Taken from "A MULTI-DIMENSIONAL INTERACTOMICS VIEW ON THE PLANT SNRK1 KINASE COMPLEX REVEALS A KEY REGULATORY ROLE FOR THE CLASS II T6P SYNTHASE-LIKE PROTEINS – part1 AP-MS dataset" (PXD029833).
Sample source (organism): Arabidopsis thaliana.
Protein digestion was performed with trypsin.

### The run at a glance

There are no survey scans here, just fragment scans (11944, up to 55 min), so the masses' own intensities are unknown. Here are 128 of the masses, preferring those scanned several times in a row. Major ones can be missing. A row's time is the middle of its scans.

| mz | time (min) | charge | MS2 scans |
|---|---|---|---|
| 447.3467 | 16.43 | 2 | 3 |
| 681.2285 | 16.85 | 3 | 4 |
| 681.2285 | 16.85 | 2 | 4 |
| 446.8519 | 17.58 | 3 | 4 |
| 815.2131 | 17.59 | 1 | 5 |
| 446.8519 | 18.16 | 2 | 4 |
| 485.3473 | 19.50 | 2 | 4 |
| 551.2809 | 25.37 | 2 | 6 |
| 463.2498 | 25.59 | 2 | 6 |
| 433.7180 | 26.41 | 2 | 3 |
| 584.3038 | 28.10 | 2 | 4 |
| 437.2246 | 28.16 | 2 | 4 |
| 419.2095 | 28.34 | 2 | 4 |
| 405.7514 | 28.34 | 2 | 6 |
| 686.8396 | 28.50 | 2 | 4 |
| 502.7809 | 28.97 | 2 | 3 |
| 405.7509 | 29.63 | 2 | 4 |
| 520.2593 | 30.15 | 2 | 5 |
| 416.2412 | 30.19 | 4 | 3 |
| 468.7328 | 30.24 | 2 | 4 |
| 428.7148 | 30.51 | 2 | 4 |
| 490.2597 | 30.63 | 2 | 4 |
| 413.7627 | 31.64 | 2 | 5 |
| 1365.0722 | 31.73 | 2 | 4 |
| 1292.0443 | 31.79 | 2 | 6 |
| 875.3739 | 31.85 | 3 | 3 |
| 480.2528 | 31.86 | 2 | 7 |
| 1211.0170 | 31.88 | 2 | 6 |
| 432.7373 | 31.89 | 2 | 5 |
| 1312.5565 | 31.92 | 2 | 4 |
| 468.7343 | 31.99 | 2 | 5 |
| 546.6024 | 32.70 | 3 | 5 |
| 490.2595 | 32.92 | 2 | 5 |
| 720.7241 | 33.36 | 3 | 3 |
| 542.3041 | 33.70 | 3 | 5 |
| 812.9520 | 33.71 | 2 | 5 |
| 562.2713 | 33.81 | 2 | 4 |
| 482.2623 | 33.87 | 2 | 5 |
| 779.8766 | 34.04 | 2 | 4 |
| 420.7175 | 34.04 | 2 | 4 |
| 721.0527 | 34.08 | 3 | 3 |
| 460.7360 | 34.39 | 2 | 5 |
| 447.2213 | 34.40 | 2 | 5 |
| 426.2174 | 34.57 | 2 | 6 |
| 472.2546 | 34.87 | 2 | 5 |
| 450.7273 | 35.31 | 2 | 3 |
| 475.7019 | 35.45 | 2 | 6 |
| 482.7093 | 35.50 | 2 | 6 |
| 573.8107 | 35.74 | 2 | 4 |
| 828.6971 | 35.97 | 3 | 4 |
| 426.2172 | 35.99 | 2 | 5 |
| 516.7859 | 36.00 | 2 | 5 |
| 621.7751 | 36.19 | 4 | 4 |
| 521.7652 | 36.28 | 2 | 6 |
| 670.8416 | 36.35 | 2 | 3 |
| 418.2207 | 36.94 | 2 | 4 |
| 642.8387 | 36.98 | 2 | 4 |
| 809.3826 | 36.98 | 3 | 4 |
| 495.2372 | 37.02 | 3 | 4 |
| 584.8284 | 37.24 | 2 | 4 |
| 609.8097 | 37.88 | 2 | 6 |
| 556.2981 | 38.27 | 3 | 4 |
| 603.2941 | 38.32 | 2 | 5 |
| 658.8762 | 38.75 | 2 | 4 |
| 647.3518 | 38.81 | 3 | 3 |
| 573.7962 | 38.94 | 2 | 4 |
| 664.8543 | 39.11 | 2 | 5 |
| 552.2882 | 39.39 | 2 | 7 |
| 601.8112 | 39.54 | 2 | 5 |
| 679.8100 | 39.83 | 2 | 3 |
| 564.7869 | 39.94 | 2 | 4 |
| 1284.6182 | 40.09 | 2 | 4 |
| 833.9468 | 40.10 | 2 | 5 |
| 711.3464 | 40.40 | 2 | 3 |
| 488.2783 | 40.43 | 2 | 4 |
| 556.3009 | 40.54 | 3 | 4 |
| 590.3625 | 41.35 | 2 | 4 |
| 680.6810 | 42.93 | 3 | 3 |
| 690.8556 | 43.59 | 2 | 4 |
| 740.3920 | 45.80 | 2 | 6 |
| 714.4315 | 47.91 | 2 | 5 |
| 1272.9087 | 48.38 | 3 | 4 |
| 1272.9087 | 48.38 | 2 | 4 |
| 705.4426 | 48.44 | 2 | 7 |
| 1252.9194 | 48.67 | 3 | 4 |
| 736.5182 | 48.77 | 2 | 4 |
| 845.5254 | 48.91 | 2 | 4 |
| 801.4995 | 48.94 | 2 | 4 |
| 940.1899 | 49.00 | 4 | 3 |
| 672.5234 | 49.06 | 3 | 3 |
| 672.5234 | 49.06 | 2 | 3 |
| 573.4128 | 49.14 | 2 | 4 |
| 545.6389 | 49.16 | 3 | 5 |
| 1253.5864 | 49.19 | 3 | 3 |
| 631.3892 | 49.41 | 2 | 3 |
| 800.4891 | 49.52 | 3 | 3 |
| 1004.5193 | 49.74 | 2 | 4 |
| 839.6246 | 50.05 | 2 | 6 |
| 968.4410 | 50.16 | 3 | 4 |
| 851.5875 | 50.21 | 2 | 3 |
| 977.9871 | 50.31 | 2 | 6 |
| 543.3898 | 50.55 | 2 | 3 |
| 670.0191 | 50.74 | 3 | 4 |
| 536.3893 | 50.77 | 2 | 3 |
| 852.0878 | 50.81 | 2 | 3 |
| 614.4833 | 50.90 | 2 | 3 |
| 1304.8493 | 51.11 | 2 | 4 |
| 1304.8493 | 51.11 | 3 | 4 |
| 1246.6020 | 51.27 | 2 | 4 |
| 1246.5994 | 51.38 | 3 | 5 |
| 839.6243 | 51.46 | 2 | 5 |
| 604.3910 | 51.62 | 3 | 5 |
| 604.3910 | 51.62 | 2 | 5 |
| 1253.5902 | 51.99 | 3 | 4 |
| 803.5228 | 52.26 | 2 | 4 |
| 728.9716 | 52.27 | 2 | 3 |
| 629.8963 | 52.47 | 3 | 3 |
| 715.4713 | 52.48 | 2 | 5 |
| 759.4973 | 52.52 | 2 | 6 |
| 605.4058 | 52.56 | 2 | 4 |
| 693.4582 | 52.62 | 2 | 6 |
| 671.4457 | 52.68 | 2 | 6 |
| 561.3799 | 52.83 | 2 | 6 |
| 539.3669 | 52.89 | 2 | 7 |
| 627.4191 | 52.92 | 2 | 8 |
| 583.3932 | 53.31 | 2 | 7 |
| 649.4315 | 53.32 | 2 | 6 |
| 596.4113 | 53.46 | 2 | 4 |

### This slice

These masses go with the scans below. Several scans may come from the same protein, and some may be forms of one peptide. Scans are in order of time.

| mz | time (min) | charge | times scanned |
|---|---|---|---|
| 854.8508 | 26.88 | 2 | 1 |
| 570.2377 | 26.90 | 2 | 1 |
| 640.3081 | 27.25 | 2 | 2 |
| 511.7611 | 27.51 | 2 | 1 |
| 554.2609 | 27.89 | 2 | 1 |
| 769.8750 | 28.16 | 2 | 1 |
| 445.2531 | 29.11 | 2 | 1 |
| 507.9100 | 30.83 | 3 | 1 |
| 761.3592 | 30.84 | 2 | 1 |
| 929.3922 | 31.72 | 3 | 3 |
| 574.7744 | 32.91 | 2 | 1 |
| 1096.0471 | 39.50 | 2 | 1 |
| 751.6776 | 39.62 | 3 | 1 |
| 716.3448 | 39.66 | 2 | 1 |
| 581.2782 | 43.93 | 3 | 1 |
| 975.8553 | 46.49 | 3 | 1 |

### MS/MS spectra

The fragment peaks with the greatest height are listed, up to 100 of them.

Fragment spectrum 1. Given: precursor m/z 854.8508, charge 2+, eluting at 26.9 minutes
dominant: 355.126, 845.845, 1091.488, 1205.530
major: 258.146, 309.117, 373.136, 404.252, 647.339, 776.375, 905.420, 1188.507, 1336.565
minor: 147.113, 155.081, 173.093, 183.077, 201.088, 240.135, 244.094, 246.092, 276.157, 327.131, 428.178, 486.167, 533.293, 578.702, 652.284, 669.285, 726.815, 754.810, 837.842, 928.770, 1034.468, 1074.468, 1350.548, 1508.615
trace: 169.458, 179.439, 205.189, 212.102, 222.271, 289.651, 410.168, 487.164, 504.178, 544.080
Marked peaks: 147.113 = y(1); 276.157 = y(2); 404.252 = y(3); 533.293 = y(4); 647.339 = y(5); 776.375 = y(6); 905.420 = y(7); 1034.468 = y(8); 1091.488 = y(9); 1205.530 = y(10); 1336.565 = y(11); 1508.615 = y(13); 754.810 = y(13)²⁺; 201.088 = b(2); 373.136 = b(4); 504.178 = b(5); 258.146 = y(2)-H2O; 1074.468 = y(9)-NH3; 1188.507 = y(10)-NH3; 183.077 = b(2)-H2O; 355.126 = b(4)-H2O; 486.167 = b(5)-H2O; 173.093 = a(2); 845.845 = precursor-H2O²⁺; 244.094 = int(EN); 246.092 = int(MN)
Top candidate: EAGDMNGEEENEKEK - 99%
Source protein: CASC3/Barentsz eIF4AIII binding protein (BTZ2, Q8H1F3)

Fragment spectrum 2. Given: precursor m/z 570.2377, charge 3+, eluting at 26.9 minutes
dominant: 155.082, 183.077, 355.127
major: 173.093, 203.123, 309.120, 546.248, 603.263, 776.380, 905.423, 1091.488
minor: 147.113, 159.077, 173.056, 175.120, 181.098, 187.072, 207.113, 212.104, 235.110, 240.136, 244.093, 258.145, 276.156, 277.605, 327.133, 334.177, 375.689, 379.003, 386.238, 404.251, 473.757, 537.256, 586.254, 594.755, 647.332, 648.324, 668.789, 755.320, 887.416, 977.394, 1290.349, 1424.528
The same neutral mass as scan 1, in a different charge state and at about the same time. Shared peaks include that scan's y(1), y(2), y(3), y(5), y(6), y(7) and y(9).
Marked peaks: 147.113 = y(1); 276.156 = y(2); 404.251 = y(3); 647.332 = y(5); 776.380 = y(6); 905.423 = y(7); 1091.488 = y(9); 546.248 = y(9)²⁺; 603.263 = y(10)²⁺; 668.789 = y(11)²⁺; 258.145 = y(2)-H2O; 386.238 = y(3)-H2O; 887.416 = y(7)-H2O; 594.755 = y(10)-NH3²⁺; 183.077 = b(2)-H2O; 355.127 = b(4)-H2O; 173.093 = a(2); 159.077 = int(GE-CO); 173.056 = int(GD); 187.072 = int(GE); 244.093 = int(EN)
Top candidate: EAGDMNGEEENEKEK - 99%
Source protein: CASC3/Barentsz eIF4AIII binding protein (BTZ2, Q8H1F3)

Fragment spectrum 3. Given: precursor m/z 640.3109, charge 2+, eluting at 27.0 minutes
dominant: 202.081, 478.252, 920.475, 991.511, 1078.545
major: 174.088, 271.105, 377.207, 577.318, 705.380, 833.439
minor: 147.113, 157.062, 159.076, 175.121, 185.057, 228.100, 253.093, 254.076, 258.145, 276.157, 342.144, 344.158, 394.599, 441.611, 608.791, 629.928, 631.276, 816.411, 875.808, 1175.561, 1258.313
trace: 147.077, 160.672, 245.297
Marked peaks: 147.113 = y(1); 276.157 = y(2); 377.207 = y(3); 478.252 = y(4); 577.318 = y(5); 705.380 = y(6); 833.439 = y(7); 920.475 = y(8); 991.511 = y(9); 1078.545 = y(10); 202.081 = b(2); 258.145 = y(2)-H2O; 816.411 = y(7)-NH3; 185.057 = b(2)-NH3; 271.105 = b(3)-H2O; 342.144 = b(4)-H2O; 174.088 = a(2); 159.076 = int(SA); 344.158 = int(SQQ)
Top candidate: NSSASQQVTTEK - 99%
Source protein: Dentin sialophosphoprotein-like protein (T5N23_120, Q9M1S4)

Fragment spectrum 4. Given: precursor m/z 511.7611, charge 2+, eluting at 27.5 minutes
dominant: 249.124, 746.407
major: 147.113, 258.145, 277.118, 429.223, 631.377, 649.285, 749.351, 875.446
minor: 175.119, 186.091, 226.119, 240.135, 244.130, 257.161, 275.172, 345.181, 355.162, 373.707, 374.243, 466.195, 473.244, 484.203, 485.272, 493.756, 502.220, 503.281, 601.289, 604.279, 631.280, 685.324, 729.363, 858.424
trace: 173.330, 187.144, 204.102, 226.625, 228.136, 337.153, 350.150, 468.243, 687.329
Marked peaks: 147.113 = y(1); 275.172 = y(2); 374.243 = y(3); 503.281 = y(4); 631.377 = y(5); 746.407 = y(6); 373.707 = y(6)²⁺; 875.446 = y(7); 277.118 = b(2); 649.285 = b(5); 257.161 = y(2)-H2O; 258.145 = y(2)-NH3; 485.272 = y(4)-H2O; 858.424 = y(7)-NH3; 429.223 = y(7)-H2O²⁺; 631.280 = b(5)-H2O; 249.124 = a(2); 228.136 = int(VQ); 244.130 = int(DK)
Top candidate: FEDKEVQK - 99%
Source protein: Heat shock 70 kDa protein BIP1 (BIP1, Q9LKR3) (or a close relative)

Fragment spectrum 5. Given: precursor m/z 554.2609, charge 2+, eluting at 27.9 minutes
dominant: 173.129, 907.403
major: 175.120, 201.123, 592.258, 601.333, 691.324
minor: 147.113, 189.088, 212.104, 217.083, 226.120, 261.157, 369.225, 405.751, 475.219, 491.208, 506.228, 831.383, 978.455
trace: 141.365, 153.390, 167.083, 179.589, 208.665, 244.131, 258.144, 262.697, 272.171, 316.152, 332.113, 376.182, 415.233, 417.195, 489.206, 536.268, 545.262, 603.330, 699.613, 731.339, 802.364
Marked peaks: 147.113 = y(1); 261.157 = y(2); 376.182 = y(3); 491.208 = y(4); 592.258 = y(5); 691.324 = y(6); 907.403 = y(8); 201.123 = b(2); 417.195 = b(4); 244.131 = y(2)-NH3; 802.364 = y(7)-H2O; 173.129 = a(2); 545.262 = precursor-H2O²⁺; 189.088 = int(SE-CO); 217.083 = int(SE); 316.152 = int(VSE)
Top candidate: TVSEVTDDNK - 99%
Source protein: Peptidyl-prolyl cis-trans isomerase FKBP62 (FKBP62, Q38931)
Probably mixed in: KFDDPQTQK (2+, m/z 553.78): 506.228 = b(4); 601.333 = y(5); 731.339 = b(6); 831.383 = y(7); 978.455 = y(8)

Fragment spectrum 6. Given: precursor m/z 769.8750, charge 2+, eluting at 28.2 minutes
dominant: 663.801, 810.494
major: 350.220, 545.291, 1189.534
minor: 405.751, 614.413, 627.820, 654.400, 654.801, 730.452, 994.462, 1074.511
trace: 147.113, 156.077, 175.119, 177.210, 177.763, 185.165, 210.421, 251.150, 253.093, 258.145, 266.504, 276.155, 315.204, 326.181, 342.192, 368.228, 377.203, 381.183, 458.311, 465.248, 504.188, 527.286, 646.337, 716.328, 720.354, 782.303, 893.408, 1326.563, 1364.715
Marked peaks: 147.113 = y(1); 276.155 = y(2); 377.203 = y(3); 545.291 = y(5); 646.337 = y(6); 1074.511 = y(11); 1189.534 = y(12); 663.801 = y(13)²⁺; 720.354 = y(14)²⁺; 350.220 = b(3); 465.248 = b(4); 893.408 = b(9); 994.462 = b(10); 258.145 = y(2)-H2O; 527.286 = y(5)-H2O; 654.801 = y(13)-H2O²⁺; 185.165 = a(2); 251.150 = int(IH); 253.093 = int(HN(+0.98))
Top candidate: VIHN(+0.98)GGEGQTPATEK - 99%
Source protein: Dentin sialophosphoprotein-like protein (T5N23_120, Q9M1S4)

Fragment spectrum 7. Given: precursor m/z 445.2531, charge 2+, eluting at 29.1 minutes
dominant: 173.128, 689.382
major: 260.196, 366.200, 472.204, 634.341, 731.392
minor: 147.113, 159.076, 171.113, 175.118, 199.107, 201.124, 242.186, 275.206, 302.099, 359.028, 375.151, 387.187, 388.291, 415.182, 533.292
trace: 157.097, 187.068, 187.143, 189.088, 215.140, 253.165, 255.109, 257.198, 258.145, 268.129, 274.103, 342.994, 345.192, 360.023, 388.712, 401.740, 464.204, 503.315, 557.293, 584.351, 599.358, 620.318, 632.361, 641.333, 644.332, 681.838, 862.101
Marked peaks: 147.113 = y(1); 275.206 = y(2); 388.291 = y(3); 503.315 = y(4); 632.361 = y(5); 689.382 = y(6); 345.192 = y(6)²⁺; 401.740 = y(7)²⁺; 201.124 = b(2); 258.145 = b(3); 387.187 = b(4); 257.198 = y(2)-H2O; 173.128 = a(2); 171.113 = int(IG); 242.186 = int(IK); 302.099 = int(GED); 415.182 = int(IGED)
Top candidate: SIGEDIKK - 99%
Source protein: DEAD-box ATP-dependent RNA helicase 34 (RH34, Q9C8J1)

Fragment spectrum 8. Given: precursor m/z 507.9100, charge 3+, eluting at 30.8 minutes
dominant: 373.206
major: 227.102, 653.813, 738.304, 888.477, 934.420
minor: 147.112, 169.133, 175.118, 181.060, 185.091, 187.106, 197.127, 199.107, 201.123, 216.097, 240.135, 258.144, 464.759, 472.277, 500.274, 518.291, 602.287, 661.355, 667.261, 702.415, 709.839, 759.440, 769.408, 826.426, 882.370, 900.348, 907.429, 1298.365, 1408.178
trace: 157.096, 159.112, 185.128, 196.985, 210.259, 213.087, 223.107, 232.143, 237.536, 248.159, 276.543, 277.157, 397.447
Marked peaks: 147.112 = y(1); 373.206 = y(3); 187.106 = y(3)²⁺; 472.277 = y(4); 769.408 = y(7); 826.426 = y(8); 653.813 = y(12)²⁺; 216.097 = b(2); 258.144 = y(2)-H2O
Top candidate: SQDIDHGEAPVPEK - 99%
Source protein: Uncharacterized protein (AXX17_At3g36830, A0A178V8G4)

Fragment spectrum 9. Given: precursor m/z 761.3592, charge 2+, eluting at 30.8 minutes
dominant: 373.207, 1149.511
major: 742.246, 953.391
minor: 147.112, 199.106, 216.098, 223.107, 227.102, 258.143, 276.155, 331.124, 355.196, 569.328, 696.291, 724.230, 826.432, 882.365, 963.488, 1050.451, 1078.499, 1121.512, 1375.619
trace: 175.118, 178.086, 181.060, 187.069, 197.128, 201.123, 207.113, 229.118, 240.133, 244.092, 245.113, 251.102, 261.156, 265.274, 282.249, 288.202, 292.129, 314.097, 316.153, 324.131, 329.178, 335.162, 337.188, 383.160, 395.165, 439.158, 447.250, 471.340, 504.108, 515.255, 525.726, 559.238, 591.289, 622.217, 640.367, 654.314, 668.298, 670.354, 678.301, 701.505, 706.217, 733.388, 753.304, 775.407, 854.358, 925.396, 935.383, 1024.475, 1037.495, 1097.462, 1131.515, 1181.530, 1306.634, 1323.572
The same neutral mass as scan 8, at another charge and at about the same time. The peaks in common include that scan's b(2), y(1), y(3) and y(8).
Marked peaks: 147.112 = y(1); 276.155 = y(2); 373.207 = y(3); 569.328 = y(5); 640.367 = y(6); 826.432 = y(8); 963.488 = y(9); 1078.499 = y(10); 1306.634 = y(12); 216.098 = b(2); 331.124 = b(3); 559.238 = b(5); 696.291 = b(6); 753.304 = b(7); 882.365 = b(8); 953.391 = b(9); 1050.451 = b(10); 525.726 = b(10)²⁺; 1149.511 = b(11); 1375.619 = b(13); 258.143 = y(2)-H2O; 355.196 = y(3)-H2O; 314.097 = b(3)-NH3; 935.383 = b(9)-H2O; 1131.515 = b(11)-H2O; 668.298 = a(6); 854.358 = a(8); 925.396 = a(9); 187.069 = int(GE); 197.128 = int(PV); 199.106 = int(PE-CO); 201.123 = int(DI-CO); 227.102 = int(PE); 229.118 = int(DI); 244.092 = int(QD); 324.131 = int(HGE); 395.165 = int(HGEA); 439.158 = int(DHGE)
Top candidate: SQDIDHGEAPVPEK - 99%
Source protein: Uncharacterized protein (AXX17_At3g36830, A0A178V8G4)

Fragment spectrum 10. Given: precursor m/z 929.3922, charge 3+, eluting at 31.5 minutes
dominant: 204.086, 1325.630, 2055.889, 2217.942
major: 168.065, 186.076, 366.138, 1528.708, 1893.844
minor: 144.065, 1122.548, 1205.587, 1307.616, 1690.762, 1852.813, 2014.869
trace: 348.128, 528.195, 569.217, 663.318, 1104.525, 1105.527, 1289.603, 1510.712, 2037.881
Marked peaks: no ion series assigned
Top candidate: no reliable match

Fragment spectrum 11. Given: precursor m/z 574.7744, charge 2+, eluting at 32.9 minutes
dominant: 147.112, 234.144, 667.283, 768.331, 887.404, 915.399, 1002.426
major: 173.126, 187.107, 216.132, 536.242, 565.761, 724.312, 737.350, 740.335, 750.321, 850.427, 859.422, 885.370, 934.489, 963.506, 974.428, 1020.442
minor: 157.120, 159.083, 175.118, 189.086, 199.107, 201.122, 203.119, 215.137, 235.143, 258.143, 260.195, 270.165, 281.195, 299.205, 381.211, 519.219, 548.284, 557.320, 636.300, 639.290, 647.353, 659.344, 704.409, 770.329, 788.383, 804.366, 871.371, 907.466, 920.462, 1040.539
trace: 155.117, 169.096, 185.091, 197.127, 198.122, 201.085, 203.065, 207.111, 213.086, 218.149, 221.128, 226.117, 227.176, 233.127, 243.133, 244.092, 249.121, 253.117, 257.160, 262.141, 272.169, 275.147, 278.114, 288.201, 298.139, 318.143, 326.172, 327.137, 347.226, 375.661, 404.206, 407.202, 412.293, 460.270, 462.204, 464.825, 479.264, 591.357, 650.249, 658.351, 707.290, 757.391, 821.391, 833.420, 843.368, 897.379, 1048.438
Marked peaks: 147.112 = y(1); 234.144 = y(2); 381.211 = y(3); 407.202 = b(3); 536.242 = b(4); 667.283 = b(5); 768.331 = b(6); 915.399 = b(7); 1002.426 = b(8); 216.132 = y(2)-H2O; 974.428 = y(8)-H2O; 519.219 = b(4)-NH3; 750.321 = b(6)-H2O; 375.661 = b(6)-H2O²⁺; 639.290 = a(5); 740.335 = a(6); 887.404 = a(7); 565.761 = precursor-H2O²⁺; 221.128 = int(TF-CO); 249.121 = int(TF)
Top candidate: RYSEMTFSK - 85%; something else - 15%
Source protein: CASC3/Barentsz eIF4AIII binding protein (BTZ2, Q8H1F3)

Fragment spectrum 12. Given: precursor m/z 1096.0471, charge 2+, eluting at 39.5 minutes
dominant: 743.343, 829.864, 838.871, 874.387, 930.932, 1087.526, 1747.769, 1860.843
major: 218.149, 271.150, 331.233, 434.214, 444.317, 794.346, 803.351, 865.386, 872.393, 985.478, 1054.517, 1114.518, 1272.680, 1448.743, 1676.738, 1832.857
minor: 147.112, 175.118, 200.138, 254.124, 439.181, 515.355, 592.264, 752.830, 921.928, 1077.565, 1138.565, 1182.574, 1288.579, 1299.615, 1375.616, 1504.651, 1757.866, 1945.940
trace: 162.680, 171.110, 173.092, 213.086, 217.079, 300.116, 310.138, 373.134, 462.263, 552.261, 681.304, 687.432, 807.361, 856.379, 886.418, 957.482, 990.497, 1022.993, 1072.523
Marked peaks: 147.112 = y(1); 218.149 = y(2); 331.233 = y(3); 444.317 = y(4); 515.355 = y(5); 687.432 = y(7); 1077.565 = y(11); 1448.743 = y(14); 1757.866 = y(17); 271.150 = b(2); 434.214 = b(3); 743.343 = b(6); 872.393 = b(7); 985.478 = b(8); 1114.518 = b(9); 1288.579 = b(11); 1375.616 = b(12); 1504.651 = b(13); 752.830 = b(13)²⁺; 803.351 = b(14)²⁺; 1676.738 = b(15); 838.871 = b(15)²⁺; 1747.769 = b(16); 874.387 = b(16)²⁺; 1860.843 = b(17); 930.932 = b(17)²⁺; 1022.993 = b(19)²⁺; 200.138 = y(2)-H2O; 254.124 = b(2)-NH3; 592.264 = b(10)-H2O²⁺; 794.346 = b(14)-H2O²⁺; 829.864 = b(15)-H2O²⁺; 865.386 = b(16)-H2O²⁺; 921.928 = b(17)-H2O²⁺; 957.482 = a(8); 1832.857 = a(17); 1087.526 = precursor-NH3²⁺; 173.092 = int(TA); 213.086 = int(PD); 217.079 = int(ES); 310.138 = int(PPD); 439.181 = int(PPDE); 552.261 = int(PPDEI); 681.304 = int(PPDEIE)
Top candidate: NRYPPDEIESSSETAALIAK - 99%
Source protein: CASC3/Barentsz eIF4AIII binding protein (BTZ2, Q8H1F3)

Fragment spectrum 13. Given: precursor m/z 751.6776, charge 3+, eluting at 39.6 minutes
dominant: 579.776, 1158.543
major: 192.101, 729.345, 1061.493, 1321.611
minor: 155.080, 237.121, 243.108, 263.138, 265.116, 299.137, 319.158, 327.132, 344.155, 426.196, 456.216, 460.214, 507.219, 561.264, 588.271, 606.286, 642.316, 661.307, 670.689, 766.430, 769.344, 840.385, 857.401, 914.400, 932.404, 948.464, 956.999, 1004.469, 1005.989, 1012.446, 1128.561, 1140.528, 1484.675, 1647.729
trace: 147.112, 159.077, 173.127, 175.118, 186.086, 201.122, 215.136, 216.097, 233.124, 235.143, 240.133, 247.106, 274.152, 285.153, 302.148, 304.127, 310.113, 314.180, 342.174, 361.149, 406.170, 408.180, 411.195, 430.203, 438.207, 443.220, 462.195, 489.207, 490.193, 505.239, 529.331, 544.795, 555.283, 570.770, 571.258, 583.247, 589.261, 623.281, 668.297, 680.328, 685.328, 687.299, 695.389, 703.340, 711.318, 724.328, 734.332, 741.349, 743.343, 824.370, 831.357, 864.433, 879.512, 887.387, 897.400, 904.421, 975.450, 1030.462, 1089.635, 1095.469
Marked peaks: 147.112 = y(1); 319.158 = y(3); 456.216 = y(4); 555.283 = y(5); 642.316 = y(6); 729.345 = y(7); 857.401 = y(8); 1004.469 = y(9); 1061.493 = y(10); 1158.543 = y(11); 579.776 = y(11)²⁺; 1321.611 = y(12); 661.307 = y(12)²⁺; 1484.675 = y(13); 1647.729 = y(14); 824.370 = y(14)²⁺; 265.116 = b(2); 507.219 = b(5); 606.286 = b(6); 769.344 = b(7); 932.404 = b(8); 1095.469 = b(9); 438.207 = y(4)-H2O; 840.385 = y(8)-NH3; 1140.528 = y(11)-H2O; 570.770 = y(11)-H2O²⁺; 571.258 = y(11)-NH3²⁺; 734.332 = y(13)-NH3²⁺; 247.106 = b(2)-H2O; 304.127 = b(3)-H2O; 361.149 = b(4)-H2O; 489.207 = b(5)-H2O; 490.193 = b(5)-NH3; 588.271 = b(6)-H2O; 589.261 = b(6)-NH3; 914.400 = b(8)-H2O; 237.121 = a(2); 741.349 = a(7); 155.080 = int(PG); 159.077 = int(TG); 186.086 = int(GQ); 216.097 = int(QS); 235.143 = int(VY-CO); 243.108 = int(GGQ); 263.138 = int(VY); 285.153 = int(GQV); 299.137 = int(YY-CO); 302.148 = int(PGF); 310.113 = int(HGD); 327.132 = int(YY); 342.174 = int(GGQV); 344.155 = int(TGGQ); 411.195 = int(SSVH); 426.196 = int(VYY); 430.203 = int(PGFQ)
Top candidate: YTGGQVYYYPGFQSSVHGDK - 99%
Source protein: Protein transport protein SEC24 A (SEC24A, Q9SFU0)

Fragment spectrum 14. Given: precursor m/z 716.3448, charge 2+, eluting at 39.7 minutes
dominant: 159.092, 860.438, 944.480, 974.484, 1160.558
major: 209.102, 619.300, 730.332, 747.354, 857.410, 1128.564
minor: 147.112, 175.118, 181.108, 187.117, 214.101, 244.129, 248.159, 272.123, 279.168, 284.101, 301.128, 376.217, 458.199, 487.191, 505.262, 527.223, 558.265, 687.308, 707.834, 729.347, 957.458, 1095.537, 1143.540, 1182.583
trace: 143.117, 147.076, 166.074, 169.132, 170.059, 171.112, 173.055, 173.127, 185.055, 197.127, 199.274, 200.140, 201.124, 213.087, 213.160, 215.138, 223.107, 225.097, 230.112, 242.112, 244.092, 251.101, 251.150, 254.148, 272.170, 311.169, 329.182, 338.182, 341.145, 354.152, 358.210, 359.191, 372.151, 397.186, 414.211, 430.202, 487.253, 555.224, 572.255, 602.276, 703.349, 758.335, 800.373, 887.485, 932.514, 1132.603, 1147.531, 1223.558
Marked peaks: 147.112 = y(1); 248.159 = y(2); 376.217 = y(3); 505.262 = y(4); 619.300 = y(5); 747.354 = y(6); 860.438 = y(7); 974.484 = y(8); 1160.558 = y(9); 173.055 = b(2); 272.123 = b(3); 458.199 = b(4); 358.210 = y(3)-H2O; 359.191 = y(3)-NH3; 487.253 = y(4)-H2O; 602.276 = y(5)-NH3; 729.347 = y(6)-H2O; 730.332 = y(6)-NH3; 957.458 = y(8)-NH3; 1143.540 = y(9)-NH3; 555.224 = b(5)-NH3; 244.129 = a(3); 707.834 = precursor-NH3²⁺; 230.112 = int(QT); 244.092 = int(NE); 301.128 = int(WN); 372.151 = int(QNE); 414.211 = int(WNL); 159.092 = imm W
Top candidate: DGVWNLQNEQTK - 99%
Source protein: Pre-mRNA-processing-splicing factor 8A (PRP8A, Q9SSD2) (or a close relative)

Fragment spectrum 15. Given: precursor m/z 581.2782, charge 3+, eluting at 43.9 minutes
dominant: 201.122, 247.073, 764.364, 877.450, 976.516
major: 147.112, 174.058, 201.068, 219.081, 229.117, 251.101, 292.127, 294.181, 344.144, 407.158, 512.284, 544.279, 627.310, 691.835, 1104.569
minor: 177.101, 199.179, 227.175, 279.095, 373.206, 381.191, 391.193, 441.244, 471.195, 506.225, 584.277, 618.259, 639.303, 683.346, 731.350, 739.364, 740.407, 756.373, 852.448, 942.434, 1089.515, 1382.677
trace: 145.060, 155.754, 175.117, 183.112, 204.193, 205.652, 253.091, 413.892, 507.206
Marked peaks: 147.112 = y(1); 294.181 = y(2); 441.244 = y(3); 512.284 = y(4); 627.310 = y(5); 764.364 = y(6); 877.450 = y(7); 976.516 = y(8); 1104.569 = y(9); 1382.677 = y(11); 691.835 = y(11)²⁺; 247.073 = b(2); 544.279 = y(9)-NH3²⁺; 739.364 = y(12)-H2O²⁺; 219.081 = a(2); 201.122 = int(DI-CO); 229.117 = int(DI); 251.101 = int(DY-CO); 253.091 = int(HD); 279.095 = int(DY); 292.127 = int(YQ); 344.144 = int(DID); 391.193 = int(YQV); 471.195 = int(HDAF); 507.206 = int(DIDY)
Top candidate: MDIDYQVLHDAFFK - 99%
Source protein: Proline-rich spliceosome-associated (PSP) family protein (At4g21660, A0A1P8B4Y6)

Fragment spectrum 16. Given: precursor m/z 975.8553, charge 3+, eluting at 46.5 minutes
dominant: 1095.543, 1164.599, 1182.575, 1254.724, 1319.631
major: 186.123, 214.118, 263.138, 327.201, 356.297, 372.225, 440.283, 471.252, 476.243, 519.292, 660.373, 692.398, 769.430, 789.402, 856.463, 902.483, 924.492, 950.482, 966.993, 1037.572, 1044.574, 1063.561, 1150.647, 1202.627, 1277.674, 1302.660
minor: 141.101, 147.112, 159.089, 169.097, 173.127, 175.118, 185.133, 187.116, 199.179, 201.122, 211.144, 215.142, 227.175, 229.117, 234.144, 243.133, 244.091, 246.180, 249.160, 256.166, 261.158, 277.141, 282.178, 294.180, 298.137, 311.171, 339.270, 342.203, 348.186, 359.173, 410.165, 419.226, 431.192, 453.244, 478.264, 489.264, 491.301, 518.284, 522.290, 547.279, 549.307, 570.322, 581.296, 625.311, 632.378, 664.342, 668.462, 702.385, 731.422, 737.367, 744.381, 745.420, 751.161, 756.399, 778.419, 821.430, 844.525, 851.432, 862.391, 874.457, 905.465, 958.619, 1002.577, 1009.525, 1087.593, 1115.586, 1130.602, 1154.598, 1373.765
Marked peaks: 147.112 = y(1); 246.180 = y(2); 522.290 = y(4); 692.398 = y(6); 821.430 = y(7); 950.482 = y(8); 1063.561 = y(9); 1164.599 = y(10); 1277.674 = y(11); 214.118 = b(2); 327.201 = b(3); 440.283 = b(4); 702.385 = b(6); 1087.593 = b(11); 1373.765 = y(12)-NH3; 570.322 = b(5)-NH3; 186.123 = a(2)
Top candidate: NVLIFDLGGGTFDVSLLTIEEGIFEVK - 90%
Source protein: Heat shock 70 kDa protein 1 (HSP70-1, P22953) (or a close relative)

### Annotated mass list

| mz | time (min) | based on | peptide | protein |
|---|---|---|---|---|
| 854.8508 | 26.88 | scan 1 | EAGDMNGEEENEKEK | BTZ2 |
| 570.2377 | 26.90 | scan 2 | EAGDMNGEEENEKEK | BTZ2 |
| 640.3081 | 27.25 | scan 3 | NSSASQQVTTEK | Dentin sialophosphoprotein-like protein (Q9M1S4) |
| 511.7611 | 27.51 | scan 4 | FEDKEVQK | BIP1 (or a close relative) |
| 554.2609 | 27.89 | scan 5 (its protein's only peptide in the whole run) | TVSEVTDDNK | FKBP62 (rests on one peptide) |
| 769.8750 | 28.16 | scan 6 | VIHN(+0.98)GGEGQTPATEK | Dentin sialophosphoprotein-like protein (Q9M1S4) |
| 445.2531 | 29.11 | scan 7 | SIGEDIKK | RH34 |
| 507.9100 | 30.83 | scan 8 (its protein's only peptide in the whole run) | SQDIDHGEAPVPEK | Uncharacterized protein (A0A178V8G4) (rests on one peptide) |
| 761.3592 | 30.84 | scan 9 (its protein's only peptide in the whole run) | SQDIDHGEAPVPEK | Uncharacterized protein (A0A178V8G4) (rests on one peptide) |
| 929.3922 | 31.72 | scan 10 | unlabelled | - |
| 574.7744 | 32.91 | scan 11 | RYSEMTFSK | BTZ2 |
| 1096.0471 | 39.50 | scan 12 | NRYPPDEIESSSETAALIAK | BTZ2 |
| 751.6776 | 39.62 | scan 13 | YTGGQVYYYPGFQSSVHGDK | SEC24A |
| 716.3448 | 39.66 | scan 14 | DGVWNLQNEQTK | PRP8A (or a close relative) |
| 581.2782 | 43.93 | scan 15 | MDIDYQVLHDAFFK | Proline-rich spliceosome-associated (PSP) family protein (A0A1P8B4Y6) |
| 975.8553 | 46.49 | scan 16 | NVLIFDLGGGTFDVSLLTIEEGIFEVK | HSP70-1 (or a close relative) |

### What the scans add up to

- Scans 1, 2, 11 and 12: 3 peptides of CASC3/Barentsz eIF4AIII binding protein (BTZ2, Q8H1F3). These scans cover residues 92-106, 407-426 and 577-585 of its 585 residues.
- Scans 3 and 6: 2 peptides of Dentin sialophosphoprotein-like protein (T5N23_120, Q9M1S4). These scans cover residues 584-595 and 628-642 of its 792 residues.